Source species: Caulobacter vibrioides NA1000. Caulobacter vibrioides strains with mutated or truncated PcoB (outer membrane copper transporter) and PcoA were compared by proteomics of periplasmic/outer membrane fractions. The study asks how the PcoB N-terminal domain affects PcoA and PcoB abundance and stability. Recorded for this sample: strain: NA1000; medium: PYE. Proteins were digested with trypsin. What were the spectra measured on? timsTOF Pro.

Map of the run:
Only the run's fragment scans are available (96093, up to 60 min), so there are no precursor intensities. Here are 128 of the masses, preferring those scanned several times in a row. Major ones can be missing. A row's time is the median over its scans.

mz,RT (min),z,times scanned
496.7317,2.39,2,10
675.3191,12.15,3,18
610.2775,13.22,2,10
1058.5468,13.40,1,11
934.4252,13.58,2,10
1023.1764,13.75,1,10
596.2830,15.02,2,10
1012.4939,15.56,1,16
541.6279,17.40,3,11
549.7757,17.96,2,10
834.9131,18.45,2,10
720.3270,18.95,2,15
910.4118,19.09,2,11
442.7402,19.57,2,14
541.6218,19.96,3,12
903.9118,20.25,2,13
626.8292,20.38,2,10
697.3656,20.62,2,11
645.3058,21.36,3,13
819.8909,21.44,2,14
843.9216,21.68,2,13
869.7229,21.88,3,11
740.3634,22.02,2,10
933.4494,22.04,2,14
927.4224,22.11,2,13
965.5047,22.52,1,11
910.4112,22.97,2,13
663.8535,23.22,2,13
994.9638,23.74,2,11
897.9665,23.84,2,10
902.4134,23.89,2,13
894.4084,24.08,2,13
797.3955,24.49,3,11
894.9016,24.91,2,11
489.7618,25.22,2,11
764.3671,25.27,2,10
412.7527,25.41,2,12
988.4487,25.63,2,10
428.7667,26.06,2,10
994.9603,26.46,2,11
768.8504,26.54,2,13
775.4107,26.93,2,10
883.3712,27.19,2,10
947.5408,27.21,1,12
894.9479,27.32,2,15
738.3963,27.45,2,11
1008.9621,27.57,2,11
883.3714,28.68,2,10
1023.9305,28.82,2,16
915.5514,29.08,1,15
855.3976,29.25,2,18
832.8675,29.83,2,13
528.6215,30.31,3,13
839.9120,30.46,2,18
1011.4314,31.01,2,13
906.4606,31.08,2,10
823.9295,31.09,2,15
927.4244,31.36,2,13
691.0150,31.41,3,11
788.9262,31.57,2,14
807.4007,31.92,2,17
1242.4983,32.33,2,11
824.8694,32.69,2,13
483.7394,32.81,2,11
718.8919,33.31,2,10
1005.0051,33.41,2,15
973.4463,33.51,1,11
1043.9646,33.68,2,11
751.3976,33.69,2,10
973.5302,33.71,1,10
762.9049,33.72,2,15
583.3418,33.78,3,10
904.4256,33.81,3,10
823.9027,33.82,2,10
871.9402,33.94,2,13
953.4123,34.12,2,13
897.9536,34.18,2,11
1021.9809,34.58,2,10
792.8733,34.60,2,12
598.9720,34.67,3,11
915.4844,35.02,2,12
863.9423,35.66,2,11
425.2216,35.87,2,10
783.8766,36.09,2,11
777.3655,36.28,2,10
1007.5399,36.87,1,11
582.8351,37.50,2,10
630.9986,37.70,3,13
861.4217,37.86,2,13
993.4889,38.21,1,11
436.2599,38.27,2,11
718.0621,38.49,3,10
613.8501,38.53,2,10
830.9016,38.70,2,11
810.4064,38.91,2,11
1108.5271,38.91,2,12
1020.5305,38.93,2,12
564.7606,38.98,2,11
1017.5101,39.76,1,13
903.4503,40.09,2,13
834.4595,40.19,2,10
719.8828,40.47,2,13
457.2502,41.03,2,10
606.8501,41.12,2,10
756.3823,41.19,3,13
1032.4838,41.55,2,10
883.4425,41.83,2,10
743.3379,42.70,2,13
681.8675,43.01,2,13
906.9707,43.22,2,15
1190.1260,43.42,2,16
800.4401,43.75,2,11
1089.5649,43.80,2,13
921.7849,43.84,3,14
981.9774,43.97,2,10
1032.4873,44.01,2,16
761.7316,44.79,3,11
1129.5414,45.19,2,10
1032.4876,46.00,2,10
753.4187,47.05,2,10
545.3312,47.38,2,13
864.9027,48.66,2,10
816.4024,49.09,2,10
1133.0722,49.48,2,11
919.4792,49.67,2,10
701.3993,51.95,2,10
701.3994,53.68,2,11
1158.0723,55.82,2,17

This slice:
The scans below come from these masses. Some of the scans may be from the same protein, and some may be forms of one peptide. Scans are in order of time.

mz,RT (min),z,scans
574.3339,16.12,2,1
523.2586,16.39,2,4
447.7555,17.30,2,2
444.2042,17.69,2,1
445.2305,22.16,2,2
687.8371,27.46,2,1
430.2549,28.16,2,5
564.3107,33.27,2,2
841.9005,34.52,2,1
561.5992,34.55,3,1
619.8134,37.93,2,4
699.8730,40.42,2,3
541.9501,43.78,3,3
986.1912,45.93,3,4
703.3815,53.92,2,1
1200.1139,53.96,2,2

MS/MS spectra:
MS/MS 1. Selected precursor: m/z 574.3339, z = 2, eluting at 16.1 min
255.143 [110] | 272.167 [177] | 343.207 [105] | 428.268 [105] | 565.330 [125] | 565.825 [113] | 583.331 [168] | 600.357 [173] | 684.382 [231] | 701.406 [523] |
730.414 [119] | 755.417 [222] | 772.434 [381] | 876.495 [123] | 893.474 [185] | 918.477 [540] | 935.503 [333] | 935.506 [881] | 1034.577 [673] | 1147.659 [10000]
Identified fragments:
- 272.167: y2 +PR
- 428.268: y3 +R
- 600.357: y5 +TA
- 701.406: y6 +T
- 772.434: y7 +A
- 935.506: y8 +Y
- 1034.577: y9 +V
- 876.495: b8
- 255.143: y2-NH3
- 583.331: y5-NH3
- 684.382: y6-NH3
- 755.417: y7-NH3
- 918.477: y8-NH3
- 565.330: precursor-H2O++
- 565.825: precursor-NH3++
- 1147.659: precursor
Peptide matches: {"LVYATTARPR": 0.99}
From: LasT-family rRNA methylase (CCNA_02605, A0A0H3CB27)

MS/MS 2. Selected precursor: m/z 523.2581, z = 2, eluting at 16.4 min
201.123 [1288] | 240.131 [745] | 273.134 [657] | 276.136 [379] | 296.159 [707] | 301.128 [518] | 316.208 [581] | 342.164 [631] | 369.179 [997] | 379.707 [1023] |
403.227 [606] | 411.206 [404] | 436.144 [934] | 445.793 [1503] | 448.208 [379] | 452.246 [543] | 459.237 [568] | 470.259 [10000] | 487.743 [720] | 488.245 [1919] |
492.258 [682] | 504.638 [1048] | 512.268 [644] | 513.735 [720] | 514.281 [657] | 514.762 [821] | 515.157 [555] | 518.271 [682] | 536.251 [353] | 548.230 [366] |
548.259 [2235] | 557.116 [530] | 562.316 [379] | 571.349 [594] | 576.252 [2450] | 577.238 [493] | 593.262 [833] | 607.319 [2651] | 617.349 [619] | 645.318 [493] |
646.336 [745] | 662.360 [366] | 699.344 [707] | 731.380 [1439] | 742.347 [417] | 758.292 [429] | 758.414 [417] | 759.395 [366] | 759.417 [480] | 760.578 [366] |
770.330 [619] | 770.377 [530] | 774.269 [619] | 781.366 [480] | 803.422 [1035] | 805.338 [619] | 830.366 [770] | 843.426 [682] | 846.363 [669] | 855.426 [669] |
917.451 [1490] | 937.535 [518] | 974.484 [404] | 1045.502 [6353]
Identified fragments:
- 470.259: y4
- 607.319: y5 +H
- 917.451: y7 +FY
- 459.237: y7++
- 974.484: y8 +G
- 487.743: y8++
- 276.136: b3 +AGF
- 576.252: b5 +YH
- 770.377: b7 +PP
- 452.246: y4-H2O
Peptide matches: {"AGFYHPPEK": 0.99}
From: LasT-family rRNA methylase (CCNA_02605, A0A0H3CB27)

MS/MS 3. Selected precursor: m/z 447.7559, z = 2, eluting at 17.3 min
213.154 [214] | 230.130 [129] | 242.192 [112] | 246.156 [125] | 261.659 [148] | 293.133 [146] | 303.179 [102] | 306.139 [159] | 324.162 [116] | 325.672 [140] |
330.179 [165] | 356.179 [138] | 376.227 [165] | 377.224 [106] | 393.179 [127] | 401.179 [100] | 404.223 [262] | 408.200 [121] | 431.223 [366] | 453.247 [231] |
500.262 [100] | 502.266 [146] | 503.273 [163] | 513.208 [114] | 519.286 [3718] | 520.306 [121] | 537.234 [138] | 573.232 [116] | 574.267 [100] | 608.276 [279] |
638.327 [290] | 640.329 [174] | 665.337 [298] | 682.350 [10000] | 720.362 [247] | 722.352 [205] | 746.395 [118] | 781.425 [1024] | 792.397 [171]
Compared with scan 1, the neutral mass is about 253.16 Da lighter. Shifted by that mass: scan 1's y7 to 519.286 (y5 here), y8 to 682.350 (y6 here), y9 to 781.425 (y7 here).
Identified fragments:
- 246.156: y2 +AR
- 519.286: y5 +ATT
- 682.350: y6 +Y
- 781.425: y7 +V
- 376.227: b3 +LVY
- 330.179: y3-NH3
- 431.223: y4-NH3
- 502.266: y5-NH3
- 665.337: y6-NH3
Peptide matches: {"LVYATTAR": 0.95}
From: LasT-family rRNA methylase (CCNA_02605, A0A0H3CB27)

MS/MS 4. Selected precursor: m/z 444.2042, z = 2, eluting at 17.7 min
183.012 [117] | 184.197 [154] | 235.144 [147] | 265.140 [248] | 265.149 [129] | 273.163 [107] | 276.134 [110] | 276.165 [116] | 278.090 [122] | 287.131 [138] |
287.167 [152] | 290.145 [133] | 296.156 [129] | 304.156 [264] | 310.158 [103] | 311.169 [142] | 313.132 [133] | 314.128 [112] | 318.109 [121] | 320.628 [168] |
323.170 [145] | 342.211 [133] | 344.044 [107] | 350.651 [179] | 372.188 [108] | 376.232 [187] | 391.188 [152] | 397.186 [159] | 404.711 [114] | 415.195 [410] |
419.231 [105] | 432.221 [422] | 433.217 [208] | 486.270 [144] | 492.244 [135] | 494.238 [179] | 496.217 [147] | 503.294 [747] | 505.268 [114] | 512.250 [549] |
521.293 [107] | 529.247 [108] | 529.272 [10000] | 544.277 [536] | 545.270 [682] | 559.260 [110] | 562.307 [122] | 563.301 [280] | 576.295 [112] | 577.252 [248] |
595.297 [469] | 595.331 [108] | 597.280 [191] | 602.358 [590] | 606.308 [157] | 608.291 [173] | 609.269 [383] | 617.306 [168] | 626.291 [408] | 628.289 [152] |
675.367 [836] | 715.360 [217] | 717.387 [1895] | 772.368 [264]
Identified fragments:
- 304.156: y2 +ER
- 432.221: y3 +Q
- 529.272: y4 +P
- 265.140: y4++
- 715.360: y5 +W
- 772.368: y6 +G
- 287.131: y2-NH3
- 415.195: y3-NH3
- 512.250: y4-NH3
Peptide matches: {"DGWPQER": 0.99}
From: LasT-family rRNA methylase (CCNA_02605, A0A0H3CB27)

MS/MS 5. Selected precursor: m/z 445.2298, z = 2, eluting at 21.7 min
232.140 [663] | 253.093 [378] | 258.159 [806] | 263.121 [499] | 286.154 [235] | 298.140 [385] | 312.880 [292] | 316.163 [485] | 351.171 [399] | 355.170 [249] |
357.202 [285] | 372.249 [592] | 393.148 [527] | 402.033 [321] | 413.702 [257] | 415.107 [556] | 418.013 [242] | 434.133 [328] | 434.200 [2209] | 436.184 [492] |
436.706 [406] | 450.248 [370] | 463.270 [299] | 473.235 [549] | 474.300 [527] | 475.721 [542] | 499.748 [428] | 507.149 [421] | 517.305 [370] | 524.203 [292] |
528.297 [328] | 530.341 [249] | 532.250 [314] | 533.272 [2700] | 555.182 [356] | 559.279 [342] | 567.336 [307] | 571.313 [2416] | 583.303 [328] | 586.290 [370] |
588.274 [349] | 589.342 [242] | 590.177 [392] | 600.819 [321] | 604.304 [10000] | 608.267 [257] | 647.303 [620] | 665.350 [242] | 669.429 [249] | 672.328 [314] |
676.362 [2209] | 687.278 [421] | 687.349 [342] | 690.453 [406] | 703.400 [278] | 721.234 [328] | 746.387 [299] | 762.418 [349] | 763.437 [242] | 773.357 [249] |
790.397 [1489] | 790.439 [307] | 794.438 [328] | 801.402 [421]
Identified fragments:
- 232.140: y2 +GR
- 434.200: y4 +SD
- 533.272: y5 +V
- 604.304: y6 +A
- 790.397: y7 +W
- 286.154: b2 +VW
- 586.290: y6-H2O
- 773.357: y7-NH3
- 258.159: a2
Peptide matches: {"VWAVSDGR": 0.99}
From: Nucleoside-diphosphate-sugar epimerase (CCNA_02942, A0A0H3CAD1)

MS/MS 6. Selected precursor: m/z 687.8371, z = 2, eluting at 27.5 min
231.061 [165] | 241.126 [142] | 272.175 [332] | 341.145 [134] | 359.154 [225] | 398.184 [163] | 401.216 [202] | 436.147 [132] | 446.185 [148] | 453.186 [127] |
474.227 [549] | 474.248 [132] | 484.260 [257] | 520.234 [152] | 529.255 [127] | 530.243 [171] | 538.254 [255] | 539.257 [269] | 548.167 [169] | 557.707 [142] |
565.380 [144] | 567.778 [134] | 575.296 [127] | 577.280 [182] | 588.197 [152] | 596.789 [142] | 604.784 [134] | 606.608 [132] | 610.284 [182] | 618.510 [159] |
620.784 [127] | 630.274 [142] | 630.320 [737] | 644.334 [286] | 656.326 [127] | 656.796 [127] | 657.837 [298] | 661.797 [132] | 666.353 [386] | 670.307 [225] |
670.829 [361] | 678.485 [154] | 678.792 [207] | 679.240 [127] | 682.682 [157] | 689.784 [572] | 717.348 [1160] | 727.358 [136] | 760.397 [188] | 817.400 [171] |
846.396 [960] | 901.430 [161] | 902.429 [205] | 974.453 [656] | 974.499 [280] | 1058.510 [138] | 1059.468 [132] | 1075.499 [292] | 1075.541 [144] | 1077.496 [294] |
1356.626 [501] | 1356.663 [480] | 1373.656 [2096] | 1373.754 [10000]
Identified fragments:
- 474.227: y4
- 630.320: y6 +GV
- 717.348: y7 +S
- 846.396: y8 +E
- 974.453: y9 +Q
- 1075.499: y10 +T
- 538.254: y10++
- 401.216: b3 +WLT
- 901.430: b8
- 529.255: y10-H2O++
- 272.175: a2
Peptide matches: {"WLTQESGVPDSR": 0.99}
From: Nucleoside-diphosphate-sugar epimerase (CCNA_02942, A0A0H3CAD1)

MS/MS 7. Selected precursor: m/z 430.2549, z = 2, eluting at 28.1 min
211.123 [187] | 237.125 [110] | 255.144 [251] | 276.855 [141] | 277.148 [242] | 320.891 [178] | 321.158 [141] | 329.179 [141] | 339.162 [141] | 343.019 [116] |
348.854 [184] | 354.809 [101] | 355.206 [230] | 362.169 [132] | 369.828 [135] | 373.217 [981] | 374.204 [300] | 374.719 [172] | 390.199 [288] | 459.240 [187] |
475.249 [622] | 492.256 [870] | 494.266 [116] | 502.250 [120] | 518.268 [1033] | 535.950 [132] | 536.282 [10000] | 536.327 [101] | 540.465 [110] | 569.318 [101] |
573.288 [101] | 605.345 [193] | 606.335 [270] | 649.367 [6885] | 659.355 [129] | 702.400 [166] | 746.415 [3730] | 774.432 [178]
Identified fragments:
- 373.217: y3 +TPR
- 536.282: y4 +Y
- 649.367: y5 +I
- 746.415: y6 +P
- 255.144: y2-NH3
- 355.206: y3-H2O
- 518.268: y4-H2O
- 362.169: internal YTP
Peptide matches: {"LPIYTPR": 0.99}
From: LasT-family rRNA methylase (CCNA_02605, A0A0H3CB27)

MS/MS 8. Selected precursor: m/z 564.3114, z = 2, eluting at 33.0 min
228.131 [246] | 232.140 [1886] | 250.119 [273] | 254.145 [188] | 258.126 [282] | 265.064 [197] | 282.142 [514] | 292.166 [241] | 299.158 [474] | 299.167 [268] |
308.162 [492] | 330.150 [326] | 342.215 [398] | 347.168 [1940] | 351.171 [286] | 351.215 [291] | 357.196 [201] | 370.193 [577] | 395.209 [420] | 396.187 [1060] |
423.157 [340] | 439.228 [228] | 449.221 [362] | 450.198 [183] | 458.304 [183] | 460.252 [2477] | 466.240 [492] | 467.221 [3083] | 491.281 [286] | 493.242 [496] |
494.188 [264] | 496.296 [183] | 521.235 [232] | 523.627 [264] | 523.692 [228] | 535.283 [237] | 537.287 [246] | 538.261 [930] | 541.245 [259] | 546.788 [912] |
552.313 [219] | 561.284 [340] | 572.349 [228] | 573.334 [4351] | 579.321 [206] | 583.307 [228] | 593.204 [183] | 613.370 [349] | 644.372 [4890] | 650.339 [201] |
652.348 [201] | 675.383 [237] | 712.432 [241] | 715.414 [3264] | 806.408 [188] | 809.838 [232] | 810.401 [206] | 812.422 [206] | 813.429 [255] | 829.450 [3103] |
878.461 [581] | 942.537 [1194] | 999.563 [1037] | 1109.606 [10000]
Identified fragments:
- 458.304: y4
- 573.334: y5 +D
- 644.372: y6 +A
- 466.240: b5-H2O
- 537.287: b6-H2O
Peptide matches: {"AAIMPADGLIR": 0.85}
From: Peptidyl-prolyl cis-trans isomerase (CCNA_02889, A0A0H3CBQ0)

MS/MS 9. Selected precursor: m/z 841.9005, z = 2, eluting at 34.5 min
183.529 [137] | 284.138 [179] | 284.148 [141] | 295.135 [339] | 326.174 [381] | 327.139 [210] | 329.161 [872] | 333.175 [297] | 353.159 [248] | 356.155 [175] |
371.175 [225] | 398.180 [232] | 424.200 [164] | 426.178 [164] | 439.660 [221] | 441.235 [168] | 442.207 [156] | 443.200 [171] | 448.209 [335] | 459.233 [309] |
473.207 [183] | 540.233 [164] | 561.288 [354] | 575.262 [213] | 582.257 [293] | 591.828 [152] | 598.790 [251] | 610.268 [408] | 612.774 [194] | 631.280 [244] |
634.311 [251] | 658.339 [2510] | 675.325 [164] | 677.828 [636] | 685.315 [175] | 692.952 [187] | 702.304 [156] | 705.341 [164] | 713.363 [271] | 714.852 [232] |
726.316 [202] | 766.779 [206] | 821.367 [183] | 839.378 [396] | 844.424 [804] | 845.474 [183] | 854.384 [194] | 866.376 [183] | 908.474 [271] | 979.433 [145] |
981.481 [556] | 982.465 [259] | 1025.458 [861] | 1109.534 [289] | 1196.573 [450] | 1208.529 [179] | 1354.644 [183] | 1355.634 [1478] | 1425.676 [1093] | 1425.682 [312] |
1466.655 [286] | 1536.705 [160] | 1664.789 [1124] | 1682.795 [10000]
Identified fragments:
- 333.175: y3 +DAK
- 448.209: y4 +D
- 561.288: y5 +L
- 658.339: y6 +P
- 844.424: y7 +W
- 981.481: y8 +H
- 1109.534: y10 +GA
- 1196.573: y11 +S
- 598.790: y11++
- 634.311: y12++ +A
- 1354.644: y13 +S
- 677.828: y13++
- 1425.676: y14 +A
- 329.161: b3 +AWA
- 631.280: b7
- 839.378: b9 +AH
- 1025.458: b10 +W
- 1536.705: b15
- 398.180: b4-H2O
- 821.367: b9-H2O
- 1682.795: precursor
- 326.174: internal PLD
- 353.159: internal SGAH
Peptide matches: {"AWASASGAHWPLDDAK": 0.99}
From: LasT-family rRNA methylase (CCNA_02605, A0A0H3CB27)

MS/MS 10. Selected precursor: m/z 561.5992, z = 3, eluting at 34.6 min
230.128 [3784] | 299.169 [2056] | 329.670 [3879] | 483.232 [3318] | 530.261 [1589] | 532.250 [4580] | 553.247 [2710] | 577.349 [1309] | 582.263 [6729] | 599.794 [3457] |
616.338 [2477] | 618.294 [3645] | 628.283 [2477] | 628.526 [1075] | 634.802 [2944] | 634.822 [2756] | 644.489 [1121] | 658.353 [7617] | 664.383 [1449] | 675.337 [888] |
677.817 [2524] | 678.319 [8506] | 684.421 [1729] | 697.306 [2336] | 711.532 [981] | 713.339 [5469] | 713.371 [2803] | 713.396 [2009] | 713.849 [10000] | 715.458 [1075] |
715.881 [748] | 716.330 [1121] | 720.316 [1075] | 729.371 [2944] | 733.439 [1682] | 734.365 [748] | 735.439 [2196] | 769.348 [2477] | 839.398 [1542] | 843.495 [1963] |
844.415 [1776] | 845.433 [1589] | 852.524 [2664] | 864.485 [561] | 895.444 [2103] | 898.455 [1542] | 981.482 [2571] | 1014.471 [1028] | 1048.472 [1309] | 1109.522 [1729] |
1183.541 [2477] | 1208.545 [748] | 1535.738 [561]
The same neutral mass as scan 9, at another charge and at about the same time. The peaks in common include scan 9's y6, y7, y8, y10 and y13++.
Identified fragments:
- 658.353: y6
- 329.670: y6++
- 844.415: y7 +W
- 981.482: y8 +H
- 1109.522: y10 +GA
- 677.817: y13++ +SAS
- 713.339: y14++ +A
- 618.294: b12++
- 230.128: a2
Peptide matches: {"AWASASGAHWPLDDAK": 0.90}
From: LasT-family rRNA methylase (CCNA_02605, A0A0H3CB27)

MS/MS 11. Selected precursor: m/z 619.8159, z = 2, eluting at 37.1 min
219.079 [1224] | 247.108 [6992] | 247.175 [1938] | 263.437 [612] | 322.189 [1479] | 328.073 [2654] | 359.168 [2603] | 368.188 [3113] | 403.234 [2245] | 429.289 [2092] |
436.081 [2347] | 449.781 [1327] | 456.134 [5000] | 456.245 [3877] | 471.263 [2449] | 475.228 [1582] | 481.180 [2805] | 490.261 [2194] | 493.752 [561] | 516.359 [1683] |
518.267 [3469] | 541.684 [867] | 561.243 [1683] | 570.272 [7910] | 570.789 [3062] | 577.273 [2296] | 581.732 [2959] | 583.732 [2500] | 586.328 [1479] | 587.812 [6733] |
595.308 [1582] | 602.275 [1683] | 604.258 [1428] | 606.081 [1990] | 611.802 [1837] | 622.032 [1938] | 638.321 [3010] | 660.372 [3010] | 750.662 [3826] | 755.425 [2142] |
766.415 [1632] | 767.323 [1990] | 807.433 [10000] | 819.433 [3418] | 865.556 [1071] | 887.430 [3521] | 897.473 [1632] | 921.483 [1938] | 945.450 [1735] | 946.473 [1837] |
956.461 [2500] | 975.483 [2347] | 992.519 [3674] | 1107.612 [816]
Identified fragments:
- 403.234: y3 +DLR
- 490.261: y4 +S
- 660.372: y6 +GL
- 807.433: y7 +F
- 921.483: y8 +N
- 992.519: y9 +A
- 570.272: y10++ +M(+15.99)
- 247.108: b2 +VM(+15.99)
- 586.328: y5-NH3
- 975.483: y9-NH3
- 561.243: b5-H2O
- 887.430: b9-CH4SO
- 587.812: precursor-CH4SO++
Peptide matches: {"VM(+15.99)ANFGLSDLR": 0.99}
From: LasT-family rRNA methylase (CCNA_02605, A0A0H3CB27)

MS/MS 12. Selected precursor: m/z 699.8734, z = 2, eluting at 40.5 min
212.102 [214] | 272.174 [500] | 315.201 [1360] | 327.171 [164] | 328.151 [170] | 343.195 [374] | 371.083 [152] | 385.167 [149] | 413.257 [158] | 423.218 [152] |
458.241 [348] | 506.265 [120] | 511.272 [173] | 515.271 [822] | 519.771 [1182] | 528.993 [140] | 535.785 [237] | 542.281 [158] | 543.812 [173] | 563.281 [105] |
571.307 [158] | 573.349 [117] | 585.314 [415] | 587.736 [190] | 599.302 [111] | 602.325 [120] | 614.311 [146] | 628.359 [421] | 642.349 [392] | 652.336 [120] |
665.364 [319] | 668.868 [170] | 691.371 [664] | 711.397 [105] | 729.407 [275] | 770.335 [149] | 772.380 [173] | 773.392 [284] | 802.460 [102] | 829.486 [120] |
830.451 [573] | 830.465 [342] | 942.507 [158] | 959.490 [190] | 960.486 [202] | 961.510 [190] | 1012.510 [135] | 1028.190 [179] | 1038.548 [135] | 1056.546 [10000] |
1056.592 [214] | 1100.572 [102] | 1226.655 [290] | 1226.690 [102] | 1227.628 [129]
Identified fragments:
- 272.174: y2 +PR
- 515.271: y4 +GW
- 628.359: y5 +L
- 729.407: y6 +T
- 830.451: y7 +T
- 959.490: y8 +E
- 1056.546: y9 +P
- 585.314: y10++ +L
- 1226.655: y11 +G
- 343.195: b4
- 711.397: y6-H2O
- 1038.548: y9-H2O
- 519.771: y9-H2O++
- 212.102: b3-H2O
- 652.336: b7-H2O
- 315.201: a4
- 691.371: precursor-NH3++
- 328.151: internal PET
- 458.241: internal TLGW
- 542.281: internal PETTL
- 599.302: internal PETTLG
- 960.486: y8 M+1
Peptide matches: {"ATGLPETTLGWPR": 0.99}
From: Bleomycin resistance protein (CCNA_02873, A0A0H3CA71)

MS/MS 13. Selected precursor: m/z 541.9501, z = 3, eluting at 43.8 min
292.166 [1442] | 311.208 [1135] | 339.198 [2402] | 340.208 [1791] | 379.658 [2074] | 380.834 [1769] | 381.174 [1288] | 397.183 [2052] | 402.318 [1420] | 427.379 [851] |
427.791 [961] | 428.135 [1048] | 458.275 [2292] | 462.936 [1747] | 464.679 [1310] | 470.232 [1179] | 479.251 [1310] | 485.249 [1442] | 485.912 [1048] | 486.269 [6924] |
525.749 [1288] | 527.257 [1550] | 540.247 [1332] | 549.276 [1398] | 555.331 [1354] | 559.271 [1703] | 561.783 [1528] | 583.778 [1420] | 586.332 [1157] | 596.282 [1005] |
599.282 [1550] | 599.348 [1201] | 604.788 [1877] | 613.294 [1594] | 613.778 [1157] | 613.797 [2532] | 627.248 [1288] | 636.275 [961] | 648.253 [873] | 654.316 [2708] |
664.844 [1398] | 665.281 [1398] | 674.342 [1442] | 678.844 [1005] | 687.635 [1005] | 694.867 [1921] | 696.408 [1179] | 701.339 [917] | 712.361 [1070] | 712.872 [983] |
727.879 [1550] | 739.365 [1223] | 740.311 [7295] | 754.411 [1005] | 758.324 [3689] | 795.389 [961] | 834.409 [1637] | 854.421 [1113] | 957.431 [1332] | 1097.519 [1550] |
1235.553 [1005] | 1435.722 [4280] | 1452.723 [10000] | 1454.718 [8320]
Identified fragments:
- 712.361: y12++
- 292.166: b5++
- 696.408: b6 +L
- 739.365: b13++
Peptide matches: {"VTPERLAAEYEAFK": 0.35}
From: a variant or close relative of Nucleoside-diphosphate-sugar epimerase (CCNA_02942, A0A0H3CAD1), if the peptide is right

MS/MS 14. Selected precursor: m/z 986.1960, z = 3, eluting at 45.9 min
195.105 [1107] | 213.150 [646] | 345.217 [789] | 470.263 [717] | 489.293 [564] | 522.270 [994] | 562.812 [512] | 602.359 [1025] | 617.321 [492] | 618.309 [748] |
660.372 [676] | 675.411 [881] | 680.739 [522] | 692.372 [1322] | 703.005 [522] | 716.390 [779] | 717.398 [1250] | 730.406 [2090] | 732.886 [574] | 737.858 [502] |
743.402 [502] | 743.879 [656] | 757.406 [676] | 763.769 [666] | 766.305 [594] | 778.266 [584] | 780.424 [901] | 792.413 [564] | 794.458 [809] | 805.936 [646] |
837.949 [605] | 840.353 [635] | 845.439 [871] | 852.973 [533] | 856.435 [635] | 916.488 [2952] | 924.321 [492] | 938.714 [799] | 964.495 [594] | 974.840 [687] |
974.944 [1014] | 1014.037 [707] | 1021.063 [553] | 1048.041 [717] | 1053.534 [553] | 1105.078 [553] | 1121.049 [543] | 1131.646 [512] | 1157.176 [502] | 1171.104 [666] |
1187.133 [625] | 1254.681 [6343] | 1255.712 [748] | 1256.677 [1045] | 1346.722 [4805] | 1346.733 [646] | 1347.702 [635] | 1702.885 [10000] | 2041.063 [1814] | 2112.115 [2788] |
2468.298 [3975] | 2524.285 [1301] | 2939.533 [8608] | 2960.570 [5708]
Identified fragments:
- 602.359: y6
- 845.439: y8 +EN
- 916.488: y9 +A
- 1254.681: y12 +PQL
- 692.372: y13++ +E
- 805.936: y15++ +LN
- 1187.133: y22++
- 780.424: b8
- 617.321: b12++
- 1346.722: b13 +I
- 730.406: b14++ +L
- 1702.885: b16 +NE
- 964.495: b18++ +PQ
- 2041.063: b19 +L
- 1021.063: b19++
- 2112.115: b20 +A
- 2468.298: b23 +ENI
- 1048.041: b20-NH3++
- 1347.702: b26-NH3++
- 470.263: internal ILNE
Peptide matches: {"TDAPAKPVPPC(+57.02)VILNEPQLAENIGSVAR": 0.90}
From: LasT-family rRNA methylase (CCNA_02605, A0A0H3CB27)

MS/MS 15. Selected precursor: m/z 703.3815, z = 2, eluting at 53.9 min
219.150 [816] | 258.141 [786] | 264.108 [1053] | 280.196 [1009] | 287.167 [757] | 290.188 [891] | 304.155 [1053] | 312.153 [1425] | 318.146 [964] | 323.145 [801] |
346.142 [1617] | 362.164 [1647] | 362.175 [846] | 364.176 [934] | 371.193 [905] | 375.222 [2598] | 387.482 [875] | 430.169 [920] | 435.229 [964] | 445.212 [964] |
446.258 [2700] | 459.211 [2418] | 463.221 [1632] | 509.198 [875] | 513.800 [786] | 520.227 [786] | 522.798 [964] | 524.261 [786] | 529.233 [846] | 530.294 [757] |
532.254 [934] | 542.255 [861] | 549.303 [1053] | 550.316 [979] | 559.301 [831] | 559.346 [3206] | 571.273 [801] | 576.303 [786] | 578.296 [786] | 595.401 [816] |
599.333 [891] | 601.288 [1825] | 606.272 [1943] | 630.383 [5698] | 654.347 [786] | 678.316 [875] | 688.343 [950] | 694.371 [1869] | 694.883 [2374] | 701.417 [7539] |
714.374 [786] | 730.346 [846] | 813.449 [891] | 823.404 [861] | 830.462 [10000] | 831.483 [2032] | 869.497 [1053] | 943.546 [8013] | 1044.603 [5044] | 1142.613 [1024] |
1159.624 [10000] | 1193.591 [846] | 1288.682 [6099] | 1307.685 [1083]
Identified fragments:
- 375.222: y3 +DLK
- 446.258: y4 +A
- 559.346: y5 +I
- 630.383: y6 +A
- 701.417: y7 +A
- 830.462: y8 +E
- 943.546: y9 +L
- 1044.603: y10 +T
- 522.798: y10++
- 1159.624: y11 +D
- 362.175: b3 +VFD
- 463.221: b4 +T
- 576.303: b5 +L
- 813.449: y8-NH3
- 513.800: y10-H2O++
- 1142.613: y11-NH3
- 1288.682: y12-H2O
- 445.212: b4-H2O
- 219.150: a2
- 694.371: precursor-H2O++
- 371.193: internal AIAD
- 459.211: internal DTLE
Peptide matches: {"VFDTLEAAIADLK": 0.99}
From: LasT-family rRNA methylase (CCNA_02605, A0A0H3CB27)

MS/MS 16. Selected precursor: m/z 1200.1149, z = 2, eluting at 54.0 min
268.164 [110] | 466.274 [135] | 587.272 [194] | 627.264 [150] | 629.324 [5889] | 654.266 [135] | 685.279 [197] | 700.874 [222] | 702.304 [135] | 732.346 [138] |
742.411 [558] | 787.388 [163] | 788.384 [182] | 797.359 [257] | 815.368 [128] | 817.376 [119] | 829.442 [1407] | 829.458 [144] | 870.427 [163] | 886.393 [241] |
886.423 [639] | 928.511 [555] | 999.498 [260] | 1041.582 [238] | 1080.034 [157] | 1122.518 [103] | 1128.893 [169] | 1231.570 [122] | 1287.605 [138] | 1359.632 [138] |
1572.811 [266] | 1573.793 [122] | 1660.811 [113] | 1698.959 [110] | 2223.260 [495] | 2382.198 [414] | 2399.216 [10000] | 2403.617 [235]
Identified fragments:
- 629.324: y5
- 742.411: y6 +I
- 829.442: y7 +S
- 928.511: y8 +V
- 1041.582: y9 +I
- 700.874: y12++ +C(+57.02)QA
- 587.272: b6
- 702.304: b7 +D
- 815.368: b8 +I
- 886.423: b9 +A
- 999.498: b10 +L
- 1287.605: b12 +C(+57.02)Q
- 797.359: b8-H2O
- 787.388: a8
- 2399.216: precursor
Peptide matches: {"AGLETDDIALC(+57.02)QAIVSIPIDER": 0.99}
From: LasT-family rRNA methylase (CCNA_02605, A0A0H3CB27)

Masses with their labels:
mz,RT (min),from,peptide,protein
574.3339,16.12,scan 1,LVYATTARPR,LasT-family rRNA methylase (A0A0H3CB27)
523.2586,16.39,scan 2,AGFYHPPEK,LasT-family rRNA methylase (A0A0H3CB27)
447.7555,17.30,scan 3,LVYATTAR,LasT-family rRNA methylase (A0A0H3CB27)
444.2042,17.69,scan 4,DGWPQER,LasT-family rRNA methylase (A0A0H3CB27)
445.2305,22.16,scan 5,VWAVSDGR,Nucleoside-diphosphate-sugar epimerase (A0A0H3CAD1)
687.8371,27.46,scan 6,WLTQESGVPDSR,Nucleoside-diphosphate-sugar epimerase (A0A0H3CAD1)
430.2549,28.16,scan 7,LPIYTPR,LasT-family rRNA methylase (A0A0H3CB27)
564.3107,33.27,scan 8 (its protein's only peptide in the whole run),AAIMPADGLIR,Peptidyl-prolyl cis-trans isomerase (A0A0H3CBQ0) (rests on one peptide)
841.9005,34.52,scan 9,AWASASGAHWPLDDAK,LasT-family rRNA methylase (A0A0H3CB27)
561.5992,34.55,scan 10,AWASASGAHWPLDDAK,LasT-family rRNA methylase (A0A0H3CB27)
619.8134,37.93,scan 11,VM(+15.99)ANFGLSDLR,LasT-family rRNA methylase (A0A0H3CB27)
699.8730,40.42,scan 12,ATGLPETTLGWPR,Bleomycin resistance protein (A0A0H3CA71)
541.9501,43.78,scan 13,VTPERLAAEYEAFK (only a guess),"a variant or close relative of Nucleoside-diphosphate-sugar epimerase (A0A0H3CAD1), if the peptide is right"
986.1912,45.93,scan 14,TDAPAKPVPPC(+57.02)VILNEPQLAENIGSVAR,LasT-family rRNA methylase (A0A0H3CB27)
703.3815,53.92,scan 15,VFDTLEAAIADLK,LasT-family rRNA methylase (A0A0H3CB27)
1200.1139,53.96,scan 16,AGLETDDIALC(+57.02)QAIVSIPIDER,LasT-family rRNA methylase (A0A0H3CB27)

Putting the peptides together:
- Scans 1, 2, 3, 4, 7, 9, 10, 11, 14, 15 and 16: 10 peptides of LasT-family rRNA methylase (CCNA_02605, A0A0H3CB27). These scans cover residues 2-40, 46-91, 95-101, 126-147 and 203-211 of its 263 residues.
- Scans 5 and 6: 2 peptides of Nucleoside-diphosphate-sugar epimerase (CCNA_02942, A0A0H3CAD1). These scans cover residues 16-23 and 70-81 of its 389 residues. Scan 13 may belong here too.